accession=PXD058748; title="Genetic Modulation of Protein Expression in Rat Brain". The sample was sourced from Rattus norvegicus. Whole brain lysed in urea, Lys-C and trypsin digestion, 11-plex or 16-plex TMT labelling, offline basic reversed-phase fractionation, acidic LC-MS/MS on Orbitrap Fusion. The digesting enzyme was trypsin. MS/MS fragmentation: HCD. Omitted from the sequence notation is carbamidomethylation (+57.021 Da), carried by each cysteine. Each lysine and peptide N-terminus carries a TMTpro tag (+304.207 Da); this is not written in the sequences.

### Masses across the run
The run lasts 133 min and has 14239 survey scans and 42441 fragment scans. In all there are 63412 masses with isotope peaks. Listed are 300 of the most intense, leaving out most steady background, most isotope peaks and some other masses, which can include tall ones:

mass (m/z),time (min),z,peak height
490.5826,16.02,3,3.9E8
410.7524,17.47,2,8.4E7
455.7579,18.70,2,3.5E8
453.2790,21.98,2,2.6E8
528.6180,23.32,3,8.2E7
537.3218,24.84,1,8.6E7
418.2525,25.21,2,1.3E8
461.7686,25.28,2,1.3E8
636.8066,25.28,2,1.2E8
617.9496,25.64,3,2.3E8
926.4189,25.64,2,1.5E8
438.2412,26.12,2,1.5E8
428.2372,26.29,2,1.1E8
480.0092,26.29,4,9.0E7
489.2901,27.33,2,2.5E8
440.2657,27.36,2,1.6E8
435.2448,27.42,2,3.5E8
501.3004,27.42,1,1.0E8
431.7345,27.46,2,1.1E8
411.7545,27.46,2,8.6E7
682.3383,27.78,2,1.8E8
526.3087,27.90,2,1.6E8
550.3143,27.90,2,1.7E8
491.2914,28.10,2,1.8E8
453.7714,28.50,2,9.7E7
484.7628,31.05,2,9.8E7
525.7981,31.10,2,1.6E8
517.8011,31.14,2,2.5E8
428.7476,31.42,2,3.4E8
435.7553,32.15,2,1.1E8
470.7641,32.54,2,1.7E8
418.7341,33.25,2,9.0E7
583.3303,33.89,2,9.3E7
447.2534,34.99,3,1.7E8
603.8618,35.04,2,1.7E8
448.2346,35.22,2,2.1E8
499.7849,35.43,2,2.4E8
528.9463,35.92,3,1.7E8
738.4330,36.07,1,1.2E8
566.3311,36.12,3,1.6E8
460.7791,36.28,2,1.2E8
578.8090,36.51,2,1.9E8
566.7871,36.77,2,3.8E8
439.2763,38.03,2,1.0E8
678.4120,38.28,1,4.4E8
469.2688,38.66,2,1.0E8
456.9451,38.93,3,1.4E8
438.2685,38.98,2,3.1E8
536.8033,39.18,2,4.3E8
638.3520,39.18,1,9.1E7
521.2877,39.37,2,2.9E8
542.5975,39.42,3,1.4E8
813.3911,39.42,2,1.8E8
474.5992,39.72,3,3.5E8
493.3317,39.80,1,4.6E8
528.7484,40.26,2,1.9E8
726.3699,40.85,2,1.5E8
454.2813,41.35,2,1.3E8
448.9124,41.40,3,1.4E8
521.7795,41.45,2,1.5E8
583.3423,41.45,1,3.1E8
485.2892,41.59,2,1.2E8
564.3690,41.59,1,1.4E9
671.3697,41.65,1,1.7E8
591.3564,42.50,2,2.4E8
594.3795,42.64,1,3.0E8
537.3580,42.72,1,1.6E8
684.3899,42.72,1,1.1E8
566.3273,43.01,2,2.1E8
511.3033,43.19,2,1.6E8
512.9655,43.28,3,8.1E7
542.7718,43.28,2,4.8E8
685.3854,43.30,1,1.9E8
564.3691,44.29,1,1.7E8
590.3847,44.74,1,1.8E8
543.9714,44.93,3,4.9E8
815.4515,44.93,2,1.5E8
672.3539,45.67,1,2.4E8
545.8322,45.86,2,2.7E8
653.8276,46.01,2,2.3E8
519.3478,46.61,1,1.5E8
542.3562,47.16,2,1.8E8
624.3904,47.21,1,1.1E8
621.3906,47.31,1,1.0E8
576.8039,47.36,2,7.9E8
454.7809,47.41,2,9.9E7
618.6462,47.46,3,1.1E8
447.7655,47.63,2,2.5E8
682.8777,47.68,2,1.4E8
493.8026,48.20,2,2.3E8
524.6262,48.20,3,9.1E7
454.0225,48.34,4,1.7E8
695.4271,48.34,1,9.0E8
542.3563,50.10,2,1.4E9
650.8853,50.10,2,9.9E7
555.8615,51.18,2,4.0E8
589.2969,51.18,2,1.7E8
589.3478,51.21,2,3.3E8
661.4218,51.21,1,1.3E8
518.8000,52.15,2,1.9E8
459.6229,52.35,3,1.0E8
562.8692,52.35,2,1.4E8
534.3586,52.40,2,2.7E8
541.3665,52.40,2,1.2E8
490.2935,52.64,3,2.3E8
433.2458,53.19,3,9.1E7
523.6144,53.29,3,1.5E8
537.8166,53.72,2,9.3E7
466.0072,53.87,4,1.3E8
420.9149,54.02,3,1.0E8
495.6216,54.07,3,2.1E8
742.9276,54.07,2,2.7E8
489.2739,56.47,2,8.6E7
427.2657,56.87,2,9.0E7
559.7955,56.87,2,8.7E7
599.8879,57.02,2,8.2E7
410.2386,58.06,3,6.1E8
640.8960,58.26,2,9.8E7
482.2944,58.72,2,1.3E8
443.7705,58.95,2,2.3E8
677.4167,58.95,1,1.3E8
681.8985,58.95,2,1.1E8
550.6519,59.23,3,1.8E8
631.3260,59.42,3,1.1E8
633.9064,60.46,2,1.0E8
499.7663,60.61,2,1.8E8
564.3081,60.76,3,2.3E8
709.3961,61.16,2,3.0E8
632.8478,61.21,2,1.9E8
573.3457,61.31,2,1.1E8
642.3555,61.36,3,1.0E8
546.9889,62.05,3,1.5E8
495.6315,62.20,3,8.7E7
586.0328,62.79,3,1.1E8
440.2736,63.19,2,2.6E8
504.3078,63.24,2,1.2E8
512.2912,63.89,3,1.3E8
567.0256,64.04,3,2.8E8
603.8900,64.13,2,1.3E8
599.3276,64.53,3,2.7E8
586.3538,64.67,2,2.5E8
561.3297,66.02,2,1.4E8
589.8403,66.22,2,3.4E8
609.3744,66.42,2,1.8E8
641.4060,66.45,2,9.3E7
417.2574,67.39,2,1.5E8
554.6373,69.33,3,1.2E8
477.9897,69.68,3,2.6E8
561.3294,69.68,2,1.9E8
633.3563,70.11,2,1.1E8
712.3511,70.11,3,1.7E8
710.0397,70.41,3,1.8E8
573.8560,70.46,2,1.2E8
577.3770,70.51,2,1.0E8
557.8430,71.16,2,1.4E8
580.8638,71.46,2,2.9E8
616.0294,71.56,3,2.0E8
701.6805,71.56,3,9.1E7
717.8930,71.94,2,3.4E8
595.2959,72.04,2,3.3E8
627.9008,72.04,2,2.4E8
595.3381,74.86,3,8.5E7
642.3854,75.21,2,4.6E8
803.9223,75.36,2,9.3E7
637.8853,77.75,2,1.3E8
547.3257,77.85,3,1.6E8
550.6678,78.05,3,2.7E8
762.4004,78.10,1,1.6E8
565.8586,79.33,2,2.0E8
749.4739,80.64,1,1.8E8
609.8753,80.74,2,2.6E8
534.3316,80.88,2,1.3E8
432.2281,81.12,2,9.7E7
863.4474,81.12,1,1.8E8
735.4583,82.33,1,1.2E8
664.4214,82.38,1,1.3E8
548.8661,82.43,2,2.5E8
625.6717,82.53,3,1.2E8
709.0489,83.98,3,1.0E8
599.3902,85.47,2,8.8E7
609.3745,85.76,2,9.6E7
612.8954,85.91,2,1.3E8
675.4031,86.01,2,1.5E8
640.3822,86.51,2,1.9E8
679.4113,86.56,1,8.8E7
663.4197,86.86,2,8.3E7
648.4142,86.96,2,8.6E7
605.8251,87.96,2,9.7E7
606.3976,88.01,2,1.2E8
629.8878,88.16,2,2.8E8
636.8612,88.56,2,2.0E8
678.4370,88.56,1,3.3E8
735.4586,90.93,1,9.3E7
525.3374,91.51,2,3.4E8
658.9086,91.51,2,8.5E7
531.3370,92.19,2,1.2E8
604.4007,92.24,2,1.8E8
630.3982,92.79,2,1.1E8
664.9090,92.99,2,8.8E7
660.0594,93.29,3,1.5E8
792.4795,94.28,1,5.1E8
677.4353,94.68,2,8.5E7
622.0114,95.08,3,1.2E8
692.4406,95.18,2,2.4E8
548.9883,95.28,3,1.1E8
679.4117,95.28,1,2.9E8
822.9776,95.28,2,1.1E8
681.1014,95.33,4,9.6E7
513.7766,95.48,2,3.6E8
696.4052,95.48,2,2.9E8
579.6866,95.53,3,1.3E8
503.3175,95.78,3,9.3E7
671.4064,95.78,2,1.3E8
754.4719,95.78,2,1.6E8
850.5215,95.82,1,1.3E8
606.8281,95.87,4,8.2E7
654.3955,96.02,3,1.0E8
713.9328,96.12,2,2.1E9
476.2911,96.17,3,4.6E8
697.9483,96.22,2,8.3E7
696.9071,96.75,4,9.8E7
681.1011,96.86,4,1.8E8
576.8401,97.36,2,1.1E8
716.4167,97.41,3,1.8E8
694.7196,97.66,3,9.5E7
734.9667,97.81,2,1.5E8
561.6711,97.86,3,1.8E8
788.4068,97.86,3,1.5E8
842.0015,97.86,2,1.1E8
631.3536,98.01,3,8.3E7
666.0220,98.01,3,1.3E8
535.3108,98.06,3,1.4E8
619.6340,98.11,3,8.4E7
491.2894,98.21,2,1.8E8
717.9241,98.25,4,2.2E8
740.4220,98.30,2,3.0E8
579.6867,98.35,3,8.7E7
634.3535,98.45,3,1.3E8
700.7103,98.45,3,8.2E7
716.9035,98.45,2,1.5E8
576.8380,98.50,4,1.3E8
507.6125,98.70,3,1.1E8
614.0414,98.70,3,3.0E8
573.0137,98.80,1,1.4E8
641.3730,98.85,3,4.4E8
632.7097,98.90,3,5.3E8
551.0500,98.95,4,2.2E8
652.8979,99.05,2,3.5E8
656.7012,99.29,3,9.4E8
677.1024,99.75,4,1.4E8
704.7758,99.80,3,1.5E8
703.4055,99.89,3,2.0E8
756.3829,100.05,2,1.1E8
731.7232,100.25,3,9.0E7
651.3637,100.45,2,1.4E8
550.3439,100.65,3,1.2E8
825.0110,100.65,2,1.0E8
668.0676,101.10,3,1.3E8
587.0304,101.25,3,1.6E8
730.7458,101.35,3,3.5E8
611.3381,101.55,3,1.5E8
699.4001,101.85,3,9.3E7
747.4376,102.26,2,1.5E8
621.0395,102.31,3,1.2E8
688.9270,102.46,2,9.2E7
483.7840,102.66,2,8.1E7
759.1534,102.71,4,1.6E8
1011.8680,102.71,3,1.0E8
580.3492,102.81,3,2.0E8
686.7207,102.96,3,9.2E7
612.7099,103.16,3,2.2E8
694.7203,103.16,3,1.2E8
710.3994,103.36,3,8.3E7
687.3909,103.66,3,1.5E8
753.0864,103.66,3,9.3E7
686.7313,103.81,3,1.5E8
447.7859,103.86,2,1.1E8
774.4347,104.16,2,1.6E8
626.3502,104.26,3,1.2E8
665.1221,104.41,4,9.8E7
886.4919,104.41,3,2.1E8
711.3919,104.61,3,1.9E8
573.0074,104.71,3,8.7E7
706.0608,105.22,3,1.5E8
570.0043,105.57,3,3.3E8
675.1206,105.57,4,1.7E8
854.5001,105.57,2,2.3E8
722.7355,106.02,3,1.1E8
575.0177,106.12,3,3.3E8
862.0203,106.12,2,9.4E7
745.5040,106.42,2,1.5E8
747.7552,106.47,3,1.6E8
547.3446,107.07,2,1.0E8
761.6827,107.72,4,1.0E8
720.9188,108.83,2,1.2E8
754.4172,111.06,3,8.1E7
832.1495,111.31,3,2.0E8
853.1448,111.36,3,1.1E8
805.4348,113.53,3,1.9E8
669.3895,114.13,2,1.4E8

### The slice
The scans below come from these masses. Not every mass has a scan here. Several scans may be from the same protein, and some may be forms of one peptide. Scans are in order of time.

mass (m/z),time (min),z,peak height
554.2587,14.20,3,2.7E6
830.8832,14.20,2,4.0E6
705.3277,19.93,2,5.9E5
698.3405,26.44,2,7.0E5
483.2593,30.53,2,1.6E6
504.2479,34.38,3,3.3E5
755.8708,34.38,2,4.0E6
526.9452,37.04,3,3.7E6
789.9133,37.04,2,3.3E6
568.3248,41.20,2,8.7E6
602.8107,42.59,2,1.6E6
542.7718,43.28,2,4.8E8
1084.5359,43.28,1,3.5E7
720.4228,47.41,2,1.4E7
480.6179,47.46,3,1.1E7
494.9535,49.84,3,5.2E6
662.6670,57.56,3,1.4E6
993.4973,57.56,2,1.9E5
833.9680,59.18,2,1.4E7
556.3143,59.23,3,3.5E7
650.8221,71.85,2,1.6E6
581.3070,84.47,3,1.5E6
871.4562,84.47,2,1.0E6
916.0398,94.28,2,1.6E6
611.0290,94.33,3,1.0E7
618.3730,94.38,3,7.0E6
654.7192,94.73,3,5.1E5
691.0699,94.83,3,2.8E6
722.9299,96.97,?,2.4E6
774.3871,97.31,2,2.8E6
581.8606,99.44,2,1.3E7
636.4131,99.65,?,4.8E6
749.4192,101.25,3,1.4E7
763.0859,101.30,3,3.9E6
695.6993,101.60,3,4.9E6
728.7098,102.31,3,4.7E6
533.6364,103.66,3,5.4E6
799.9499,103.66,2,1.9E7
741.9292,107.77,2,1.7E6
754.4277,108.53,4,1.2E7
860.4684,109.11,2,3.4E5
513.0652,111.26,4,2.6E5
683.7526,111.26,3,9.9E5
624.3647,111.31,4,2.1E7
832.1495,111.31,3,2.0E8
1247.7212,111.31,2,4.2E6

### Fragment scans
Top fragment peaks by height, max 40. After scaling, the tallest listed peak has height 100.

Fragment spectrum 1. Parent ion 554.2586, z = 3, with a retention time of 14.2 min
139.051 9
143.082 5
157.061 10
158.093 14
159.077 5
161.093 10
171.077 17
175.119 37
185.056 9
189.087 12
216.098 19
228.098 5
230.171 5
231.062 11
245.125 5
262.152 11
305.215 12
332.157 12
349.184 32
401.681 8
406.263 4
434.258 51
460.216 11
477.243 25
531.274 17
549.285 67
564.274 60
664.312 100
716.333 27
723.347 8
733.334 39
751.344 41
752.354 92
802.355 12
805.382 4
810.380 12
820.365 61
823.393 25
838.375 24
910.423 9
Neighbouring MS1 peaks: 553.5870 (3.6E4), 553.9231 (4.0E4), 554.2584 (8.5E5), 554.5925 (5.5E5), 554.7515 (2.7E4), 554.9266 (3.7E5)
Top hit: EDDSSASTSQSSR, 99%
Protein: Eukaryotic translation initiation factor 4B (Eif4b, Q5RKG9)
Marked peaks:
ion	m/z
y1	175.119
y2	262.152
y3	349.184
y4	477.243
y5	564.274
y7	752.354
y8	823.393
y9	910.423
b1	434.258
b2	549.285
b3	664.312
b4	751.344
b5	838.375
y1-NH3	158.093
y2-NH3	245.125
y3-NH3	332.157
y4-NH3	460.216
y8-H2O	805.382
b2-H2O	531.274
b4-H2O	733.334
b5-H2O	820.365
a1	406.263
a4	723.347
a5	810.380
SA internal	159.077
ST-CO internal	161.093
ST-H2O internal	171.077
ST internal	189.087
SQ internal	216.098
DD internal	231.062
intact tag	305.215

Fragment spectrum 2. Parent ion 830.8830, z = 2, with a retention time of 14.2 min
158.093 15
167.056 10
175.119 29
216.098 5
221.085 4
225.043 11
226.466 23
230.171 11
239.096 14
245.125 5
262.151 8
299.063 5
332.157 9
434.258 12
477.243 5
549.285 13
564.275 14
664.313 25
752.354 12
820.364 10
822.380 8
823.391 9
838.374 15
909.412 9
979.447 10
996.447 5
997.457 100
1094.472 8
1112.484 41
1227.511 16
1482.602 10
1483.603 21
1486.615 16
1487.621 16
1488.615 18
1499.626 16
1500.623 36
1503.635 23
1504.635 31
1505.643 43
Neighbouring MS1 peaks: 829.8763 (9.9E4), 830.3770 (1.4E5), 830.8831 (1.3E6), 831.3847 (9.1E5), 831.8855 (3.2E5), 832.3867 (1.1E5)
Same neutral mass as scan 1, at another charge and at about the same time. Shared peaks include that scan's b3, b5, y1, y2, y4, y5, y7 and y8.
Top hit: EDDSSASTSQSSR, 99%
Protein: Eukaryotic translation initiation factor 4B (Eif4b, Q5RKG9)
Marked peaks:
ion	m/z
y1	175.119
y2	262.151
y4	477.243
y5	564.275
y7	752.354
y8	823.391
y10	997.457
y11	1112.484
y12	1227.511
b1	434.258
b2	549.285
b3	664.313
b5	838.374
b6	909.412
b7	996.447
y1-NH3	158.093
y2-NH3	245.125
y3-NH3	332.157
y10-H2O	979.447
y11-H2O	1094.472
b5-H2O	820.364
SQ internal	216.098

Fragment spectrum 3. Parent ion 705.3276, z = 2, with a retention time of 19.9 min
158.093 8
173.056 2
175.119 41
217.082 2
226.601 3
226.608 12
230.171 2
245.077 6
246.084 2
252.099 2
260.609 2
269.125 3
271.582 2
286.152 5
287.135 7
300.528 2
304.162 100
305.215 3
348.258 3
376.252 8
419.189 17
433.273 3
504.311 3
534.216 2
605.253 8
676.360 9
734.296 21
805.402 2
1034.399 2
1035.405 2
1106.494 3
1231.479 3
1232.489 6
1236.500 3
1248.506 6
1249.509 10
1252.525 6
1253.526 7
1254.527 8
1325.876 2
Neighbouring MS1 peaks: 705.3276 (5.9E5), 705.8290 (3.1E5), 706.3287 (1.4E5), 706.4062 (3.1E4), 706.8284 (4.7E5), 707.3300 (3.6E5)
Top hit: AGAGDEADDER, 99%
Protein: Rho GTPase activating protein 23 (Arhgap23, F1M2D4)
Marked peaks:
ion	m/z
y1	175.119
y2	304.162
y3	419.189
y4	534.216
y5	605.253
y6	734.296
y10	1034.399
b1	376.252
b2	433.273
b3	504.311
b5	676.360
b6	805.402
b9	1106.494
y1-NH3	158.093
y2-H2O	286.152
y2-NH3	287.135
a1	348.258
GD internal	173.056
DE-CO internal	217.082
DE internal	245.077
intact tag	305.215
y10+i	1035.405

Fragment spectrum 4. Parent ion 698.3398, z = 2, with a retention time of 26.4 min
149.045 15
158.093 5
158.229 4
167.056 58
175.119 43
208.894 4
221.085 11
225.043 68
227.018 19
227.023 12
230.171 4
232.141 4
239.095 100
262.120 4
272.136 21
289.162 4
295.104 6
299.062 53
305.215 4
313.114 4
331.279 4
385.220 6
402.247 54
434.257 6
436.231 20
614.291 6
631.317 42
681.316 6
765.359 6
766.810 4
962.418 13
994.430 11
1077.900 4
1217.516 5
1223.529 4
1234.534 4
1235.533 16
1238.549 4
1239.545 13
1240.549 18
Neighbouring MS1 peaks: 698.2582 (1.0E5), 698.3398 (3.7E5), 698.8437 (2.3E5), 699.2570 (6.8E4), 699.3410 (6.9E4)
Top hit: ESEDNDLNR, 99%
Protein: 17S U2 SnRNP complex component HTATSF1 (Htatsf1, A6KSQ2)
Marked peaks:
ion	m/z
y1	175.119
y2	289.162
y3	402.247
y5	631.317
y8	962.418
b1	434.257
b4	765.359
b6	994.430
y1-NH3	158.093
y2-NH3	272.136
y3-NH3	385.220
y5-NH3	614.291
intact tag	305.215

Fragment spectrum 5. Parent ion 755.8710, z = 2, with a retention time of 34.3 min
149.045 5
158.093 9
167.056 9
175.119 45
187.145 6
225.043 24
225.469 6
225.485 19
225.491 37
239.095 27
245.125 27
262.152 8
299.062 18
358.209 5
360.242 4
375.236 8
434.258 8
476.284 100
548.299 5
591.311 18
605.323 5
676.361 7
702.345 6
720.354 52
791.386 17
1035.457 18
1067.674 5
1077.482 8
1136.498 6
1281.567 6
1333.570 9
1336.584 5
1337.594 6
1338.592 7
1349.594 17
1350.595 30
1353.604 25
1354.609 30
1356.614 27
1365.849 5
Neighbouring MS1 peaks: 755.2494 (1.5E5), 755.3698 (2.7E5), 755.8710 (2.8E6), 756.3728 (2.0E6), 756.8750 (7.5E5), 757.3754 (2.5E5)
Top hit: ENGADEDTISR, 99%
Protein: mitogen-activated protein kinase kinase kinase (Map3k5, A0A8I6AEL0)
Marked peaks:
ion	m/z
y1	175.119
y2	262.152
y3	375.236
y4	476.284
y5	591.311
y6	720.354
y10	1077.482
b1	434.258
b2	548.299
b3	605.323
b4	676.361
b5	791.386
b7	1035.457
b8	1136.498
y1-NH3	158.093
y2-NH3	245.125
y3-NH3	358.209
y6-H2O	702.345

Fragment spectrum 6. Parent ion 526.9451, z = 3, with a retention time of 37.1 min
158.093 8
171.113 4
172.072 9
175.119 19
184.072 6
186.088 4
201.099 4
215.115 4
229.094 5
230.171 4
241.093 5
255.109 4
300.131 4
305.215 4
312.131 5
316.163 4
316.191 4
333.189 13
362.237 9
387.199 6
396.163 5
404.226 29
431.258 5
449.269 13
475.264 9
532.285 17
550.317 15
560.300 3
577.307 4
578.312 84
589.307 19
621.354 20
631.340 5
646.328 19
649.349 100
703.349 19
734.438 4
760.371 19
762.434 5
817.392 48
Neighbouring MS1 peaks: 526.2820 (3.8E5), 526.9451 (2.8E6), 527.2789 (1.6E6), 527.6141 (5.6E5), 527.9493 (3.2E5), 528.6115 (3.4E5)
Top hit: GSEALGGGGGGAAGTR, 99%
Protein: Sodium- and chloride-dependent GABA transporter 3 (Slc6a11, P31647)
Marked peaks:
ion	m/z
y1	175.119
y3	333.189
y4	404.226
y5	475.264
y6	532.285
y7	589.307
y8	646.328
y9	703.349
y10	760.371
y11	817.392
b1	362.237
b2	449.269
b3	578.312
b4	649.349
b5	762.434
y1-NH3	158.093
y3-NH3	316.163
y4-NH3	387.199
b2-H2O	431.258
b3-H2O	560.300
b4-H2O	631.340
a3	550.317
a4	621.354
a5	734.438
LG internal	171.113
GGG internal	172.072
GGA internal	186.088
GGGG internal	229.094
intact tag	305.215

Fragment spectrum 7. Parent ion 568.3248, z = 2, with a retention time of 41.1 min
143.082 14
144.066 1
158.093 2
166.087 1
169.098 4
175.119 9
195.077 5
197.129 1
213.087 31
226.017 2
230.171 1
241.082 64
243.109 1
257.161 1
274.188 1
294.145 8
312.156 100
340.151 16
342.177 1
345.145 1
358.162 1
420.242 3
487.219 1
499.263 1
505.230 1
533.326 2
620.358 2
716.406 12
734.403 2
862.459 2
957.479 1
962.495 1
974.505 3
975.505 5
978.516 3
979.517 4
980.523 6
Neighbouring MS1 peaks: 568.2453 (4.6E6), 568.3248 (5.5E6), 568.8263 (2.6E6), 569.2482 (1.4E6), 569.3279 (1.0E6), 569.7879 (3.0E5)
Top hit: DLSNQVR, 90%
Protein: mitogen-activated protein kinase kinase kinase (Map3k5, A0A8I6AEL0)
Marked peaks:
ion	m/z
y1	175.119
y2	274.188
y6	716.406
b1	420.242
b2	533.326
b3	620.358
b4	734.403
b5	862.459
y1-NH3	158.093
y2-NH3	257.161
y4-NH3	499.263

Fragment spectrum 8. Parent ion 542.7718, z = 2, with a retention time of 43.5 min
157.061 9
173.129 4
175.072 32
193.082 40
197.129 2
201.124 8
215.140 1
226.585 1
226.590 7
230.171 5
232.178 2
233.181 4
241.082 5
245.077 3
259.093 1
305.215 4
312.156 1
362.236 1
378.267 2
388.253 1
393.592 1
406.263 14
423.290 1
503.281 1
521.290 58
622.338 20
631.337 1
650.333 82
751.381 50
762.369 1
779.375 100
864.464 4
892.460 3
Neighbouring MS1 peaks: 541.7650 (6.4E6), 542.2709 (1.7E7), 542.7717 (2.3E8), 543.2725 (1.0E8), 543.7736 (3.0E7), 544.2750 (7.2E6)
Top hit: TDEEISS, 90%
Protein: Syntaxin-binding protein 1 (Stxbp1, P61765)
Marked peaks:
ion	m/z
y2	193.082
b1	406.263
b2	521.290
b3	650.333
b4	779.375
b5	892.460
y2-H2O	175.072
b2-H2O	503.281
a1	378.267
a3	622.338
a4	751.381
a5	864.464
IS-CO internal	173.129
IS internal	201.124
EE-H2O internal	241.082
DE internal	245.077
EE internal	259.093
intact tag	305.215

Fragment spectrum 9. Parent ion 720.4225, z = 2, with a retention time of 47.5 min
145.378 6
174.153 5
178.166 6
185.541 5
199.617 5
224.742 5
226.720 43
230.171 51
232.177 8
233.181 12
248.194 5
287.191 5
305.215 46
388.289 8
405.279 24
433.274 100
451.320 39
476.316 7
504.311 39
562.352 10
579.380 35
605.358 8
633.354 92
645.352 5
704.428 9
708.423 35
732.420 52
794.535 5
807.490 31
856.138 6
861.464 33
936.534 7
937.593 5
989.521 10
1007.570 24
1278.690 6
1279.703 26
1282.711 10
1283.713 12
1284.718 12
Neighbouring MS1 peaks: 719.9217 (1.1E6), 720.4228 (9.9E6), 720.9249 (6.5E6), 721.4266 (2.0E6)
Top hit: QAEVEQK, 99%
Protein: Catechol-O-methyltransferase domain containing 1 (Comtd1, A0A8I5ZME1)
Marked peaks:
ion	m/z
y1	451.320
y2	579.380
y3	708.423
y4	807.490
y5	936.534
y6	1007.570
b1	433.274
b2	504.311
b3	633.354
b4	732.420
b5	861.464
b6	989.521
y2-NH3	562.352
a1	405.279
a2	476.316
a3	605.358
a4	704.428
intact tag	305.215

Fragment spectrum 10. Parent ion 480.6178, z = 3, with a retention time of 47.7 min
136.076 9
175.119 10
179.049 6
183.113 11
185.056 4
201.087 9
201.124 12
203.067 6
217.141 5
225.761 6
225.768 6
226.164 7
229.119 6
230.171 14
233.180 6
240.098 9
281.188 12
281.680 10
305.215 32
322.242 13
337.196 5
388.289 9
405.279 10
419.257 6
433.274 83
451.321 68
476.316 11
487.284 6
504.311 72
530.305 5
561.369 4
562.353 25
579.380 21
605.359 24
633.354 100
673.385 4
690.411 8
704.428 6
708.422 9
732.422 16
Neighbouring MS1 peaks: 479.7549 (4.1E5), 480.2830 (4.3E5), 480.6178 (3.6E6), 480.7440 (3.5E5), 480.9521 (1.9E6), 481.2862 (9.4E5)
Same neutral mass as scan 9, in a different charge state and at about the same time. Shared peaks include scan 9's b1, b2, b3, b4, y1, y2 and y3.
Top hit: QAEVEQK, 95%
Protein: Catechol-O-methyltransferase domain containing 1 (Comtd1, A0A8I5ZME1)
Marked peaks:
ion	m/z
y1	451.321
y1²⁺	226.164
y2	579.380
y3	708.422
b1	433.274
b2	504.311
b3	633.354
b4	732.422
y2-H2O	561.369
y2-NH3	562.353
y2-NH3²⁺	281.680
y3-H2O	690.411
b2-NH3	487.284
a1	405.279
a2	476.316
a3	605.359
a4	704.428
AE internal	201.087
EV-CO internal	201.124
EV internal	229.119
intact tag	305.215

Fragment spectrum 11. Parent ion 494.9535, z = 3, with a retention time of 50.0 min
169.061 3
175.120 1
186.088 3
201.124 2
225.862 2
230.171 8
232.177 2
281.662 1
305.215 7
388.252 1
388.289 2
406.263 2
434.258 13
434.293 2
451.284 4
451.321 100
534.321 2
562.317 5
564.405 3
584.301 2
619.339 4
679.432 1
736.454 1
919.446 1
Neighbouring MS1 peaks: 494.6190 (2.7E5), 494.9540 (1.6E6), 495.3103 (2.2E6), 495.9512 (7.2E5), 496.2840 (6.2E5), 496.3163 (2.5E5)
Top hit: EQGQGDLK, 99%
Protein: Signal recognition particle subunit SRP72 (Srp72, A0A8I5ZUX3)
Marked peaks:
ion	m/z
y1	451.321
y2	564.405
y3	679.432
y4	736.454
b1	434.258
b2	562.317
b3	619.339
b6	919.446
y1-NH3	434.293
a1	406.263
a2	534.321
QG internal	186.088
intact tag	305.215

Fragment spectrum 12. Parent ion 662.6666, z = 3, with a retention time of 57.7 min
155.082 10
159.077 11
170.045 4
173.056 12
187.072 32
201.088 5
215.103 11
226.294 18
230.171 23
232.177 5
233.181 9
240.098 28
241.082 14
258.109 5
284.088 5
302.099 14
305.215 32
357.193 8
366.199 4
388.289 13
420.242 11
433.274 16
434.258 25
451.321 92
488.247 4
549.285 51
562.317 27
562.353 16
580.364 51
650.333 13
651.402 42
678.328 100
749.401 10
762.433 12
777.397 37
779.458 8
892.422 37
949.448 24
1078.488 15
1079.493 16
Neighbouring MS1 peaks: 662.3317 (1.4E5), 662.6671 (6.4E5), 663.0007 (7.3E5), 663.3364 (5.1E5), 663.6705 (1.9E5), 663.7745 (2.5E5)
Top hit: EDEVDGEEQAEK, 99%
Protein: Craniofacial development protein 1 (Cfdp1, Q75UQ2)
Marked peaks:
ion	m/z
y1	451.321
y2	580.364
y3	651.402
y4	779.458
b1	434.258
b2	549.285
b3	678.328
b4	777.397
b5	892.422
b6	949.448
b7	1078.488
y2-H2O	562.353
y4-NH3	762.433
a3	650.333
a4	749.401
GE-CO internal	159.077
DG internal	173.056
GE internal	187.072
AE internal	201.088
VD internal	215.103
EQ-H2O internal	240.098
EQ internal	258.109
DGE-H2O internal	284.088
DGE internal	302.099
intact tag	305.215
b7+i	1079.493

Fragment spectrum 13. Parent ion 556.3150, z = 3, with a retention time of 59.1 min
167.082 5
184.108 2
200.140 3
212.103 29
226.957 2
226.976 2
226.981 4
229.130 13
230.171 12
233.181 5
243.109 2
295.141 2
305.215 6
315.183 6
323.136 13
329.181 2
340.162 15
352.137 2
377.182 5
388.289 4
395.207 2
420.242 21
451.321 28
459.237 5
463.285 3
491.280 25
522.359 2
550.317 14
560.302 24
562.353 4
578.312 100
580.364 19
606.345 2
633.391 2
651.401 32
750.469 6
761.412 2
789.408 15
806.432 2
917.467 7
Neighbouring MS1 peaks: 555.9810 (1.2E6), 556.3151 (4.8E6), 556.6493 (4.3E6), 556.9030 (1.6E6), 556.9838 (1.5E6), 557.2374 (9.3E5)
Top hit: DASPNQVAEK, 99%
Protein: ER membrane protein complex subunit 8 (Emc8, Q5FVL2)
Marked peaks:
ion	m/z
y1	451.321
y2	580.364
y3	651.401
y4	750.469
b1	420.242
b2	491.280
b3	578.312
b5	789.408
b6	917.467
y2-H2O	562.353
y3-H2O	633.391
b3-H2O	560.302
a2	463.285
a5	761.412
prec-H2O³⁺	550.317
PN-CO internal	184.108
PN internal	212.103
NQ internal	243.109
PNQ internal	340.162
intact tag	305.215

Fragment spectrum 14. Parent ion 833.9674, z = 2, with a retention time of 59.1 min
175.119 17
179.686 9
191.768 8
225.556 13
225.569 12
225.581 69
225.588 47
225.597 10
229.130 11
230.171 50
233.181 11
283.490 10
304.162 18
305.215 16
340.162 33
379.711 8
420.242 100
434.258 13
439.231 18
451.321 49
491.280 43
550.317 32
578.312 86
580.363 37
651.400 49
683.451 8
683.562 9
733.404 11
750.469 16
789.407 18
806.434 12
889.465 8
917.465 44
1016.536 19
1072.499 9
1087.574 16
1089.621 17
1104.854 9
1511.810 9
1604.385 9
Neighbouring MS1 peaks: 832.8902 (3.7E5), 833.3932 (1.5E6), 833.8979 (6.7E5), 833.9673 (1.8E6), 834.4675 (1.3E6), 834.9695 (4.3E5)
The same neutral mass as scan 13, in a different charge state and at about the same time. The peaks in common include that scan's b2, b3, b5, b6, y1, y2, y3 and y4.
Top hit: DASPNQVAEK, 99%
Protein: ER membrane protein complex subunit 8 (Emc8, Q5FVL2)
Marked peaks:
ion	m/z
y1	451.321
y2	580.363
y3	651.400
y4	750.469
y7	1089.621
b1	420.242
b2	491.280
b3	578.312
b5	789.407
b6	917.465
b7	1016.536
b8	1087.574
a3	550.317
a6	889.465
PNQ internal	340.162
PNQV internal	439.231
intact tag	305.215

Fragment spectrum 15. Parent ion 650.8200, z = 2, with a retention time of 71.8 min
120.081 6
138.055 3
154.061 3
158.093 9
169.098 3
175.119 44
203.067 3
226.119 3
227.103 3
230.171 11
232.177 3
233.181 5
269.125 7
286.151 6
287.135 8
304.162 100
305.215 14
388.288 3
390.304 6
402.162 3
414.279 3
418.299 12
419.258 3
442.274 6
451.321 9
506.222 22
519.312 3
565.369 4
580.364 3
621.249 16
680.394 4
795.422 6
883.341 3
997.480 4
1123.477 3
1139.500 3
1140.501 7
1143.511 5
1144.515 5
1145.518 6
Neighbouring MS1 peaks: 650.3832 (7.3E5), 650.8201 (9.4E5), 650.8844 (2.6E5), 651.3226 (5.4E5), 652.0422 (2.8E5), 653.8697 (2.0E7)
Top hit: LFDDSDER, 99%
Protein: 17S U2 SnRNP complex component HTATSF1 (Htatsf1, A6KSQ2)
Marked peaks:
ion	m/z
y1	175.119
y2	304.162
y4	506.222
y5	621.249
y7	883.341
b1	418.299
b2	565.369
b3	680.394
b4	795.422
b6	997.480
y1-NH3	158.093
y2-H2O	286.151
y2-NH3	287.135
y3-NH3	402.162
a1	390.304
DS internal	203.067
imm F	120.081
intact tag	305.215

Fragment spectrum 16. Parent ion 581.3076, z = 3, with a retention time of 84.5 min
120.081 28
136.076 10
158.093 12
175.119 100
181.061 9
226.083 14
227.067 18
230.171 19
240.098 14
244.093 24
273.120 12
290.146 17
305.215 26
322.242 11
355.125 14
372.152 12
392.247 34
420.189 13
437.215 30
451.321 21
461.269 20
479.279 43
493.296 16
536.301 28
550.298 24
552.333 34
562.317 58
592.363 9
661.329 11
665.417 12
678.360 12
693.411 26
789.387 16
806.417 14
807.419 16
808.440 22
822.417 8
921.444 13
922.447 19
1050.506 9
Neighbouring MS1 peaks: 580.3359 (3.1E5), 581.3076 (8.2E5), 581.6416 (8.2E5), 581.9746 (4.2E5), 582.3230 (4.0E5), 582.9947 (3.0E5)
Top hit: SSTIQDQQLFDR, 99%
Protein: Actin-binding protein WASF1 (Wasf1, Q5BJU7)
Marked peaks:
ion	m/z
y1	175.119
y2	290.146
y3	437.215
y4	550.298
y5	678.360
y6	806.417
y7	921.444
b1	392.247
b2	479.279
b4	693.411
y1-NH3	158.093
y2-NH3	273.120
y3-NH3	420.189
y5-NH3	661.329
y6-NH3	789.387
b2-H2O	461.269
b3-H2O	562.317
a3	552.333
a4	665.417
QD internal	244.093
QDQ internal	372.152
imm F	120.081
intact tag	305.215

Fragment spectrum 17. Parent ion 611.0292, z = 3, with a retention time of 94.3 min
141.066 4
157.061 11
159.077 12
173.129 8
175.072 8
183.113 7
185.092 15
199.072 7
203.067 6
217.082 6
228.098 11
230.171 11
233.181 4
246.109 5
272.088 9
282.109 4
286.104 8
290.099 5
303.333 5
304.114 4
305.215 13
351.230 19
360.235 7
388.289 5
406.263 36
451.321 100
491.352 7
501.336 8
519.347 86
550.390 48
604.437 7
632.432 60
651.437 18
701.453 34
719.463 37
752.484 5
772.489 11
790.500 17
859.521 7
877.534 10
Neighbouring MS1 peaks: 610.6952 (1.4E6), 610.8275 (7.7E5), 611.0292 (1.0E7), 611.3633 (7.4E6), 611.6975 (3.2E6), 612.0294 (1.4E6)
Top hit: TLISASSDTTVK, 99%
Protein: WD repeat-containing protein 48 (Wdr48, A6I3Y0)
Marked peaks:
ion	m/z
y1	451.321
y2	550.390
y3	651.437
y4	752.484
b1	406.263
b2	519.347
b3	632.432
b4	719.463
b5	790.500
b6	877.534
b2-H2O	501.336
b4-H2O	701.453
b5-H2O	772.489
b6-H2O	859.521
a2	491.352
a3	604.437
SA-H2O internal	141.066
SS-H2O internal	157.061
SA internal	159.077
SS internal	175.072
DT-H2O internal	199.072
SD internal	203.067
DT internal	217.082
SAS-H2O internal	228.098
SAS internal	246.109
SSD-H2O internal	272.088
SDT-H2O internal	286.104
SSD internal	290.099
SDT internal	304.114
intact tag	305.215

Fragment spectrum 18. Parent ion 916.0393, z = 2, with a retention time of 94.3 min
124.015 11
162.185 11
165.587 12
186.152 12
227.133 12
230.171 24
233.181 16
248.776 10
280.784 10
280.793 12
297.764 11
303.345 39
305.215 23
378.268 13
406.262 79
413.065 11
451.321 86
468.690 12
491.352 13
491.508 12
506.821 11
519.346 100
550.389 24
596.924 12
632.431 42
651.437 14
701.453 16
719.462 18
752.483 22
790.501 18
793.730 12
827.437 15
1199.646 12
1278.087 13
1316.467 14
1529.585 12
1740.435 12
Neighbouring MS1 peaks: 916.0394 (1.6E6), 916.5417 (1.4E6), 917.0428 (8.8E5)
Same neutral mass as scan 17, in a different charge state and at about the same time. The peaks in common include scan 17's b2, b3, b4, b5, y1, y2, y3 and y4.
Top hit: TLISASSDTTVK, 99%
Protein: WD repeat-containing protein 48 (Wdr48, A6I3Y0)
Marked peaks:
ion	m/z
y1	451.321
y2	550.389
y3	651.437
y4	752.483
y9	1199.646
b1	406.262
b2	519.346
b3	632.431
b4	719.462
b5	790.501
b4-H2O	701.453
a1	378.268
a2	491.352
intact tag	305.215

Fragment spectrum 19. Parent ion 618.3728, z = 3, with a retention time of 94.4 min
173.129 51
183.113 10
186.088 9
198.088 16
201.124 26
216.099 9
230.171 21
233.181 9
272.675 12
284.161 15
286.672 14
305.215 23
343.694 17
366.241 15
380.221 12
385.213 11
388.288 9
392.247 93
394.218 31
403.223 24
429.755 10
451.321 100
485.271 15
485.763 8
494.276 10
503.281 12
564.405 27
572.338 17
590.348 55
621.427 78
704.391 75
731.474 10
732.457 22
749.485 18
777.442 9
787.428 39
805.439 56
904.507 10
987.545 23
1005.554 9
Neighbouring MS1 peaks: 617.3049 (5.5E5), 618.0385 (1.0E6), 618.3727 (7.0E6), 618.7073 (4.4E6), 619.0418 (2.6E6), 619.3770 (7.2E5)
Top hit: SPTNTVTVQGLK, 99%
Protein: receptor protein-tyrosine kinase (Ephb2, F1MAJ0)
Marked peaks:
ion	m/z
y1	451.321
y2	564.405
y3	621.427
y4	749.485
b1	392.247
b3	590.348
b4	704.391
b5	805.439
b6	904.507
b7	1005.554
y4-H2O	731.474
y4-NH3	732.457
b3-H2O	572.338
b5-H2O	787.428
b7-H2O	987.545
a5	777.442
TV-CO internal	173.129
TV-H2O internal	183.113
QG internal	186.088
TN-H2O internal	198.088
TV internal	201.124
TN internal	216.099
intact tag	305.215

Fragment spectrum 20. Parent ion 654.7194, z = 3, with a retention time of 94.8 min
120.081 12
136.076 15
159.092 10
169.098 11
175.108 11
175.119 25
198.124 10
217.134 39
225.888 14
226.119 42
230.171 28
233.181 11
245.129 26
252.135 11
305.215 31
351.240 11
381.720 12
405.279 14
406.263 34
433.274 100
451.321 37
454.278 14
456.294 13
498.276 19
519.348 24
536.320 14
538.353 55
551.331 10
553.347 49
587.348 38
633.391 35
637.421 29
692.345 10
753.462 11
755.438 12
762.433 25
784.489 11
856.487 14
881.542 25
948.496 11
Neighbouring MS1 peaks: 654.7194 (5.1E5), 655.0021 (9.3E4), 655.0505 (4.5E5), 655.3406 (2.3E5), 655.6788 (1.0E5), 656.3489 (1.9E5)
Top hit: QPGPATPQPFVSK, 99%
Protein: Myocardin related transcription factor B (Mrtfb, A0A8I6GJE3)
Marked peaks:
ion	m/z
y1	451.321
y2	538.353
y3	637.421
y4	784.489
y5	881.542
b1	433.274
b3	587.348
b5	755.438
b6	856.487
a1	405.279
GPA internal	226.119
PGP internal	252.135
imm F	120.081
intact tag	305.215

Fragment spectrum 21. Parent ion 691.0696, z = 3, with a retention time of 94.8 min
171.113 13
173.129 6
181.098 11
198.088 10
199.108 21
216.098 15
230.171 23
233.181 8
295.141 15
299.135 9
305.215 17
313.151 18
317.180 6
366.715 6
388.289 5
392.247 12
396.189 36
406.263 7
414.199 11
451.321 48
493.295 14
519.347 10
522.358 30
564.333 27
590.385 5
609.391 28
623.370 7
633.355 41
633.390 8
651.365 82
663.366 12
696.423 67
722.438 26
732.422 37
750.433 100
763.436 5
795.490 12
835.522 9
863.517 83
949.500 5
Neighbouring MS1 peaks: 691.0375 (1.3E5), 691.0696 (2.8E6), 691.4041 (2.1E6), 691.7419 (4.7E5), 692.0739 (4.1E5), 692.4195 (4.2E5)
Top hit: STASVLPTNTVSSAK, 99%
Protein: Myocardin related transcription factor B (Mrtfb, A0A8I6GJE3)
Marked peaks:
ion	m/z
y1	451.321
y2	522.358
y3	609.391
y4	696.423
y5	795.490
b1	392.247
b2	493.295
b3	564.333
b4	651.365
b5	750.433
b6	863.517
b4-H2O	633.355
b5-H2O	732.422
a4	623.370
a5	722.438
a6	835.522
PT-CO internal	171.113
PT-H2O internal	181.098
TN-H2O internal	198.088
PT internal	199.108
TN internal	216.098
PTN-H2O internal	295.141
PTN internal	313.151
PTNT internal	414.199
intact tag	305.215

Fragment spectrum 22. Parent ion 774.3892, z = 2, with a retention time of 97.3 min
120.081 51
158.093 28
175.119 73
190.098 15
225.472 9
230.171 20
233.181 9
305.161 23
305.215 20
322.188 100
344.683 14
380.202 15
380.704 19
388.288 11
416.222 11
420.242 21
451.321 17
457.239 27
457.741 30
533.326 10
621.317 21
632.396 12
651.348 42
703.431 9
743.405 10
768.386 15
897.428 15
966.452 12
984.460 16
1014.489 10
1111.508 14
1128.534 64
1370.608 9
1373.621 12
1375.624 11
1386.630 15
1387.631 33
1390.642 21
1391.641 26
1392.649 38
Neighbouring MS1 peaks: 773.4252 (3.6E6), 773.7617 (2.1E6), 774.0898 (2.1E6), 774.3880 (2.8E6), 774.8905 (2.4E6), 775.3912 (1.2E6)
Top hit: DNSFESLEFR, 99%
Protein: Serine/arginine repetitive matrix 2 (Srrm2, A0A8I6A2Y2)
Marked peaks:
ion	m/z
y1	175.119
y2	322.188
y5	651.348
y8	1014.489
y9	1128.534
b1	420.242
b3	621.317
b4	768.386
b5	897.428
b6	984.460
y1-NH3	158.093
y2-NH3	305.161
y9-NH3	1111.508
b6-H2O	966.452
imm F	120.081
intact tag	305.215

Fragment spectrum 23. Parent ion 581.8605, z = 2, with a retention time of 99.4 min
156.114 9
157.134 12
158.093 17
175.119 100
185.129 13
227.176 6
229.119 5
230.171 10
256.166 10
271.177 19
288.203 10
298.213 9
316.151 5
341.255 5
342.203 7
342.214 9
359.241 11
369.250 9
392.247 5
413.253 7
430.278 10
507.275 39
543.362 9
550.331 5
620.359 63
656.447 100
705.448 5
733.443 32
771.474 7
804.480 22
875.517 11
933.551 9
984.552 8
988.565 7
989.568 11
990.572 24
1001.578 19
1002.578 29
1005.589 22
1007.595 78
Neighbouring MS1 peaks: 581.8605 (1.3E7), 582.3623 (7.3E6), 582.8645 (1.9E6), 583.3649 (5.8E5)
Top hit: SDLLAAIR, 99%
Protein: a variant or close relative of Actin-binding protein WASF1 (Wasf1, Q5BJU7)
Marked peaks:
ion	m/z
y1	175.119
y2	288.203
y3	359.241
y4	430.278
y5	543.362
y6	656.447
y7	771.474
b1	392.247
b2	507.275
b3	620.359
b4	733.443
b5	804.480
b6	875.517
y1-NH3	158.093
y2-NH3	271.177
y3-NH3	342.214
y4-NH3	413.253
a4	705.448
LA-CO internal	157.134
LA internal	185.129
LL internal	227.176
DL internal	229.119
LAA internal	256.166
LLA internal	298.213
DLL internal	342.203
LLAA internal	369.250

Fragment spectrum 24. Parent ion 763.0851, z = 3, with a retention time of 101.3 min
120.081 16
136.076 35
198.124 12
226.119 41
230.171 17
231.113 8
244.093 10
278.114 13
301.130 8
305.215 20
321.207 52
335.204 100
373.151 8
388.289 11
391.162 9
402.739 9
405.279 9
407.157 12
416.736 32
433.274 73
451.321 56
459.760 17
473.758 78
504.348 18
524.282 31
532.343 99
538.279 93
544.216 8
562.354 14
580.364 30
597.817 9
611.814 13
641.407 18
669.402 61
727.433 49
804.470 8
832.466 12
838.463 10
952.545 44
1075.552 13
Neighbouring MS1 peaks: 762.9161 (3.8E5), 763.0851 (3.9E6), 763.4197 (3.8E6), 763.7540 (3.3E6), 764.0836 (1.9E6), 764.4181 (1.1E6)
Top hit: QVHYNEFIPQFEK, 99%
Protein: Tubulin tyrosine ligase like 12 (Ttll12, D4A1Q9)
Marked peaks:
ion	m/z
y1	451.321
y2	580.364
y3	727.433
y5	952.545
b1	433.274
b2	532.343
b3	669.402
b3²⁺	335.204
b4	832.466
b4²⁺	416.736
b5²⁺	473.758
b6	1075.552
b6²⁺	538.279
b7²⁺	611.814
y2-H2O	562.354
y4-NH3	838.463
a1	405.279
a2	504.348
a3	641.407
a4	804.470
PQ-CO internal	198.124
PQ internal	226.119
NE internal	244.093
YN internal	278.114
HY internal	301.130
NEF-H2O internal	373.151
NEF internal	391.162
YNE internal	407.157
HYNE internal	544.216
imm F	120.081
imm Y	136.076
intact tag	305.215

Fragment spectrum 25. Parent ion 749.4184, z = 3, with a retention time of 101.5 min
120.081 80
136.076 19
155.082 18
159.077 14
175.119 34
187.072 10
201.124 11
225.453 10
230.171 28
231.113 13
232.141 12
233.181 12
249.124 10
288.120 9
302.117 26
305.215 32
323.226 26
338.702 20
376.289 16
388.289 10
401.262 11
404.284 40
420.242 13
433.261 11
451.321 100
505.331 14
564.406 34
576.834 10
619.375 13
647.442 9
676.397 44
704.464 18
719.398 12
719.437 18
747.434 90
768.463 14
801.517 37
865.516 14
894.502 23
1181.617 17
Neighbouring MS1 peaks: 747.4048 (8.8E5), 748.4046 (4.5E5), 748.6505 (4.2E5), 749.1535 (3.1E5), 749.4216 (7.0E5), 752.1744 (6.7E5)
Top hit: VTNGAFTGEISPGM(+15.99)IK, 99%
Protein: Triosephosphate isomerase (Tpi1, P48500)
Marked peaks:
ion	m/z
y1	451.321
y2	564.406
y4	768.463
y5	865.516
y5²⁺	433.261
b1	404.284
b2	505.331
b3	619.375
b4	676.397
b5	747.434
b6	894.502
b9	1181.617
y3-CH4SO	647.442
y4-CH4SO	704.464
y5-CH4SO	801.517
y5-CH4SO²⁺	401.262
a1	376.289
a5	719.437
PG internal	155.082
TG internal	159.077
GE internal	187.072
IS internal	201.124
FT-H2O internal	231.113
FT internal	249.124
TGE internal	288.120
PGM(+15.99) internal	302.117
imm F	120.081
intact tag	305.215

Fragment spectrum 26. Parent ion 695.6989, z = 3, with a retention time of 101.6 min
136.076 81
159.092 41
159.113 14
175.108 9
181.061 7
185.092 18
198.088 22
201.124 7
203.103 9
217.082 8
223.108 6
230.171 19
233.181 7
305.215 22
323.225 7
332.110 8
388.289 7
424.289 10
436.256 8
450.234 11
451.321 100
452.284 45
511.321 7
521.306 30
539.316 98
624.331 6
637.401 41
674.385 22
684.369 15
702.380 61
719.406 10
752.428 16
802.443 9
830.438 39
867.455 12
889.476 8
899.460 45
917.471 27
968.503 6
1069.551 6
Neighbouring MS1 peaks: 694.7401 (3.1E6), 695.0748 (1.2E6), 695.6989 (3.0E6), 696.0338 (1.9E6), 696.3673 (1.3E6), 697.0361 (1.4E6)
Top hit: FSYQSVTTDDWK, 99%
Protein: Leukotriene A-4 hydrolase (Lta4h, P30349)
Marked peaks:
ion	m/z
y1	451.321
y2	637.401
y3	752.428
y4	867.455
y5	968.503
y6	1069.551
b1	452.284
b2	539.316
b3	702.380
b4	830.438
b5	917.471
b2-H2O	521.306
b3-H2O	684.369
b5-H2O	899.460
a1	424.289
a2	511.321
a3	674.385
a4	802.443
a5	889.476
TT-CO internal	175.108
TT-H2O internal	185.092
VT internal	201.124
TT internal	203.103
TD internal	217.082
TDD internal	332.110
imm Y	136.076
imm W	159.092
intact tag	305.215

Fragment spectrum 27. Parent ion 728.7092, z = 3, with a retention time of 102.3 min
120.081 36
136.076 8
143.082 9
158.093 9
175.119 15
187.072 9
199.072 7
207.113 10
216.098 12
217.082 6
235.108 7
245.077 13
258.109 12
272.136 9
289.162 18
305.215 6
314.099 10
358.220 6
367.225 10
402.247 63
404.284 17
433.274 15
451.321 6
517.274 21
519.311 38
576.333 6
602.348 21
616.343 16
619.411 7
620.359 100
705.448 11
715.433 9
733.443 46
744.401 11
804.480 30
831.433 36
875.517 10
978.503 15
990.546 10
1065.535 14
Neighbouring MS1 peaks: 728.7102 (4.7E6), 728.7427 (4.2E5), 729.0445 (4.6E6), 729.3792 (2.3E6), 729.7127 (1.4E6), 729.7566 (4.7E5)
Top hit: VDTIAADESFSQVDLGGR, 99%
Protein: receptor protein-tyrosine kinase (Ephb2, F1MAJ0)
Marked peaks:
ion	m/z
y1	175.119
y3	289.162
y4	402.247
y5	517.274
y6	616.343
y7	744.401
y8	831.433
y9	978.503
y10	1065.535
b1	404.284
b2	519.311
b3	620.359
b4	733.443
b5	804.480
b6	875.517
b7	990.546
y1-NH3	158.093
y3-NH3	272.136
b3-H2O	602.348
b4-H2O	715.433
a4	705.448
AA internal	143.082
AD internal	187.072
DT-H2O internal	199.072
SF-CO internal	207.113
SQ internal	216.098
DT internal	217.082
SF internal	235.108
DE internal	245.077
AAD internal	258.109
imm F	120.081
intact tag	305.215

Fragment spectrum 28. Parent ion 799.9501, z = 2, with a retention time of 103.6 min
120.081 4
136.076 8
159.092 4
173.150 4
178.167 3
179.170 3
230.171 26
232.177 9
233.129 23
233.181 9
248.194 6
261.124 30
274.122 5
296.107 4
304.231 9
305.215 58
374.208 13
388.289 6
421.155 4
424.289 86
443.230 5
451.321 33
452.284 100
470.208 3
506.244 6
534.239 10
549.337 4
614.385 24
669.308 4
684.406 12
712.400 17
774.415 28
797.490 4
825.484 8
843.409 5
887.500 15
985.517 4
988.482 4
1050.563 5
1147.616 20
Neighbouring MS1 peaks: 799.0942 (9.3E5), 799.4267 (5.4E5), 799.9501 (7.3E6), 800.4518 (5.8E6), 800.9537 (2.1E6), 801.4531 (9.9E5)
Top hit: FPYLCYK, 99%
Protein: Sodium- and chloride-dependent GABA transporter 3 (Slc6a11, P31647) (or a close relative)
Marked peaks:
ion	m/z
y1	451.321
y2	614.385
y3	774.415
y4	887.500
y5	1050.563
y6	1147.616
b1	452.284
b2	549.337
b3	712.400
b4	825.484
b5	985.517
a1	424.289
a3	684.406
a4	797.490
PY-CO internal	233.129
PY internal	261.124
LC internal	274.122
PYL internal	374.208
PYLC internal	534.239
imm F	120.081
imm Y	136.076
intact tag	305.215

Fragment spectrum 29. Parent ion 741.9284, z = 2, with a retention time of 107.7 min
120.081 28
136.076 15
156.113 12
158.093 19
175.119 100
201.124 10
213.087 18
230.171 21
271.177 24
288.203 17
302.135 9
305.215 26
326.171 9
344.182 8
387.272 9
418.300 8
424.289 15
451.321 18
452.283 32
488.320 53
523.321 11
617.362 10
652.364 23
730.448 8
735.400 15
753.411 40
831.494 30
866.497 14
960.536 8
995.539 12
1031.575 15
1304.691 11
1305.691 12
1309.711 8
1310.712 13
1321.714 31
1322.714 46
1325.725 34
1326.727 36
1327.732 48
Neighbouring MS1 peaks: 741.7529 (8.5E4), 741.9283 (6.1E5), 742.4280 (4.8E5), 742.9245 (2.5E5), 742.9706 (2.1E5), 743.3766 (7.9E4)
Top hit: FAETIETVLR, 99%
Protein: Autophagy related 2B (Atg2b, F1MAF8)
Marked peaks:
ion	m/z
y1	175.119
y2	288.203
y3	387.272
y4	488.320
y5	617.362
y6	730.448
y7	831.494
y8	960.536
y9	1031.575
b1	452.283
b2	523.321
b3	652.364
b4	753.411
b5	866.497
b6	995.539
y1-NH3	158.093
y2-NH3	271.177
b4-H2O	735.400
a1	424.289
TV internal	201.124
AET internal	302.135
ETI-H2O internal	326.171
ETI internal	344.182
imm F	120.081
intact tag	305.215

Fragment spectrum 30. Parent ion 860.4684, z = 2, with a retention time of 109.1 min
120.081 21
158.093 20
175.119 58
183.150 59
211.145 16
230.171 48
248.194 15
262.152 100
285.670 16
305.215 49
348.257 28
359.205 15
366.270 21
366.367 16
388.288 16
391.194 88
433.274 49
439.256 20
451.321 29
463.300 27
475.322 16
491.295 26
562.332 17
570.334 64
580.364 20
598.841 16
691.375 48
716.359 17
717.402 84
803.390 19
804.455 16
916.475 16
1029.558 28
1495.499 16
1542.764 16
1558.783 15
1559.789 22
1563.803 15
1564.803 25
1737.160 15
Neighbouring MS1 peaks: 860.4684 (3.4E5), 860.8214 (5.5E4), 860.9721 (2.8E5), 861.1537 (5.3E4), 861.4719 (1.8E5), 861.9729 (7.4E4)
Top hit: WAELLSPLDESR, 99%
Protein: Proline rich 36 (Prr36, D3ZUH5)
Marked peaks:
ion	m/z
y1	175.119
y2	262.152
y3	391.194
y6	716.359
y7	803.390
y8	916.475
y9	1029.558
b1	491.295
b2	562.332
b3	691.375
b4	804.455
y1-NH3	158.093
a1	463.300
intact tag	305.215

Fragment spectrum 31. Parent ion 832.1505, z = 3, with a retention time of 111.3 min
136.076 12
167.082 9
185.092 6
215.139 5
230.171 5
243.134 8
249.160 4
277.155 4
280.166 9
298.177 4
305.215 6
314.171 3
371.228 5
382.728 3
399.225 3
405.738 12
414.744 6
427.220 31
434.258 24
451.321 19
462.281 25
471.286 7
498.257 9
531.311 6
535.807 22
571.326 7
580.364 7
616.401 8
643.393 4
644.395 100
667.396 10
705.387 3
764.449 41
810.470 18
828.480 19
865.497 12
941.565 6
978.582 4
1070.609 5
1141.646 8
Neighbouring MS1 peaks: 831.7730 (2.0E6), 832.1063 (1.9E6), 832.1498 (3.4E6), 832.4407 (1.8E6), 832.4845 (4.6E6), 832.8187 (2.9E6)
Top hit: EPLPSLEAVYLITPSEK, 99%
Protein: Syntaxin-binding protein 1 (Stxbp1, P61765)
Marked peaks:
ion	m/z
y1	451.321
y2	580.364
y3	667.396
y4	764.449
y4²⁺	382.728
y5	865.497
y6	978.582
b1	434.258
b2	531.311
b3	644.395
b5	828.480
b6	941.565
b7	1070.609
b8	1141.646
b5-H2O	810.470
a3	616.401
PS-H2O internal	167.082
PS internal	185.092
IT internal	215.139
LE internal	243.134
YL-CO internal	249.160
YL internal	277.155
LPS-H2O internal	280.166
LPS internal	298.177
LEA internal	314.171
ITPS internal	399.225
PSLE internal	427.220
PSLEA internal	498.257
imm Y	136.076
intact tag	305.215

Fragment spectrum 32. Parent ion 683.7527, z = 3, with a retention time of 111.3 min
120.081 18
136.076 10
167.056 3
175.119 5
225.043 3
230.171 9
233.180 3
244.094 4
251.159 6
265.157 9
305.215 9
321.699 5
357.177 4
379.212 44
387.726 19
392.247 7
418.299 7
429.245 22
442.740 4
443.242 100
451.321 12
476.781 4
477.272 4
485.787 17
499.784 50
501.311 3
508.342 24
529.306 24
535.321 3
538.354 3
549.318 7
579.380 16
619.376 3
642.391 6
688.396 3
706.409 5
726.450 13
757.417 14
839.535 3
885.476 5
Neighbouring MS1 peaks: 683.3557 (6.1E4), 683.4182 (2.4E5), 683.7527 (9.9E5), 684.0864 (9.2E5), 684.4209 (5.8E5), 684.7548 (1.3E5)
Top hit: SHIDQLVLIFAGK, 99%
Protein: Ubiquilin-1 (Ubqln1, Q9JJP9)
Marked peaks:
ion	m/z
y1	451.321
y2	508.342
y3	579.380
y4	726.450
y5	839.535
b1	392.247
b2	529.306
b2²⁺	265.157
b3	642.391
b3²⁺	321.699
b4	757.417
b4²⁺	379.212
b5	885.476
b5²⁺	443.242
b6²⁺	499.784
b7²⁺	549.318
a2	501.311
DQ internal	244.094
IDQ internal	357.177
imm F	120.081
intact tag	305.215

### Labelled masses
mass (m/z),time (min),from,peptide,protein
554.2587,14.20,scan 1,EDDSSASTSQSSR,Eif4b
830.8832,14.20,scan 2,EDDSSASTSQSSR,Eif4b
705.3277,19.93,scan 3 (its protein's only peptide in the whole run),AGAGDEADDER,Arhgap23 (rests on one peptide)
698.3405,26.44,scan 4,ESEDNDLNR,Htatsf1
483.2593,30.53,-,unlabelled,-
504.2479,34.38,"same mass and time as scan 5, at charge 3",ENGADEDTISR,Map3k5
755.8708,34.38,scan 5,ENGADEDTISR,Map3k5
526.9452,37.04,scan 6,GSEALGGGGGGAAGTR,Slc6a11
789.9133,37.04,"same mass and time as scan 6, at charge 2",GSEALGGGGGGAAGTR,Slc6a11
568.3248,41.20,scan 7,DLSNQVR,Map3k5
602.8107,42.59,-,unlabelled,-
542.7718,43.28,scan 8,TDEEISS,Stxbp1
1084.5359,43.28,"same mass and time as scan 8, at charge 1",TDEEISS,Stxbp1
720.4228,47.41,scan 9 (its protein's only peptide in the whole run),QAEVEQK,Comtd1 (rests on one peptide)
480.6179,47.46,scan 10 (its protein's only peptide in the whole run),QAEVEQK,Comtd1 (rests on one peptide)
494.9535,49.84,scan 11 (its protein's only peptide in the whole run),EQGQGDLK,Srp72 (rests on one peptide)
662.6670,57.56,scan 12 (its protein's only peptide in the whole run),EDEVDGEEQAEK,Cfdp1 (rests on one peptide)
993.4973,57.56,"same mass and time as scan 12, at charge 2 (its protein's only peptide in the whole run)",EDEVDGEEQAEK,Cfdp1 (rests on one peptide)
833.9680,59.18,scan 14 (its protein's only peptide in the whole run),DASPNQVAEK,Emc8 (rests on one peptide)
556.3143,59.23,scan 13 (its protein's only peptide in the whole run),DASPNQVAEK,Emc8 (rests on one peptide)
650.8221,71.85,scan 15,LFDDSDER,Htatsf1
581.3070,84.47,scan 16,SSTIQDQQLFDR,Wasf1
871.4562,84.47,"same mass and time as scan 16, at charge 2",SSTIQDQQLFDR,Wasf1
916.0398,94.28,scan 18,TLISASSDTTVK,Wdr48
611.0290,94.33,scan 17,TLISASSDTTVK,Wdr48
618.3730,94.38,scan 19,SPTNTVTVQGLK,Ephb2
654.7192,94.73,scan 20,QPGPATPQPFVSK,Mrtfb
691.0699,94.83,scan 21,STASVLPTNTVSSAK,Mrtfb
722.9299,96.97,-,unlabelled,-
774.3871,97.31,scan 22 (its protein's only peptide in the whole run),DNSFESLEFR,Srrm2 (rests on one peptide)
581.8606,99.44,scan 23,SDLLAAIR,a variant or close relative of Wasf1
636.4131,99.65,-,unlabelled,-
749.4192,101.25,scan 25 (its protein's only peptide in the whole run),VTNGAFTGEISPGM(+15.99)IK,Tpi1 (rests on one peptide)
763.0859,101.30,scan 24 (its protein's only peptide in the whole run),QVHYNEFIPQFEK,Ttll12 (rests on one peptide)
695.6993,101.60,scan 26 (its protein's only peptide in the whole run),FSYQSVTTDDWK,Lta4h (rests on one peptide)
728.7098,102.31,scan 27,VDTIAADESFSQVDLGGR,Ephb2
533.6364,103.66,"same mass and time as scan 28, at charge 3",FPYLCYK,Slc6a11 (or a close relative)
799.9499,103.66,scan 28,FPYLCYK,Slc6a11 (or a close relative)
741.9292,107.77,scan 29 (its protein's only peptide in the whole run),FAETIETVLR,Atg2b (rests on one peptide)
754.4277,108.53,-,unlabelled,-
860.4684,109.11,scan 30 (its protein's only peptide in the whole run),WAELLSPLDESR,Prr36 (rests on one peptide)
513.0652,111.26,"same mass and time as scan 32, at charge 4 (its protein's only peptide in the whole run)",SHIDQLVLIFAGK,Ubqln1 (rests on one peptide)
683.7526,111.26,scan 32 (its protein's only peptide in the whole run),SHIDQLVLIFAGK,Ubqln1 (rests on one peptide)
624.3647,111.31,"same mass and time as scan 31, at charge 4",EPLPSLEAVYLITPSEK,Stxbp1
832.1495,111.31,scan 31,EPLPSLEAVYLITPSEK,Stxbp1
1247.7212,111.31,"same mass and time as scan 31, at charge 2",EPLPSLEAVYLITPSEK,Stxbp1

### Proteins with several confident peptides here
- Scans 4 and 15: 2 peptides of 17S U2 SnRNP complex component HTATSF1 (Htatsf1, A6KSQ2). These scans cover residues 536-544 and 739-746 of its 776 residues.
- Scans 5 and 7: 2 peptides of mitogen-activated protein kinase kinase kinase (Map3k5, A0A8I6AEL0). These scans cover residues 706-712 and 1326-1336 of its 1381 residues.
- Scans 6 and 28: 2 peptides of Sodium- and chloride-dependent GABA transporter 3 (Slc6a11, P31647). These scans cover residues 20-35 and 71-77 of its 627 residues. 1 of the peptides could also come from a close relative.
- Scans 8 and 31: 2 peptides of Syntaxin-binding protein 1 (Stxbp1, P61765). These scans cover residues 66-82 and 588-594 of its 594 residues.
- Scans 16 and 23: 2 peptides of Actin-binding protein WASF1 (Wasf1, Q5BJU7) or of its close relatives.
- Scans 19 and 27: 2 peptides of receptor protein-tyrosine kinase (Ephb2, F1MAJ0). These scans cover residues 250-267 and 601-612 of its 1100 residues.
- Scans 20 and 21: 2 peptides of Myocardin related transcription factor B (Mrtfb, A0A8I6GJE3). These scans cover residues 288-302 and 843-855 of its 1124 residues.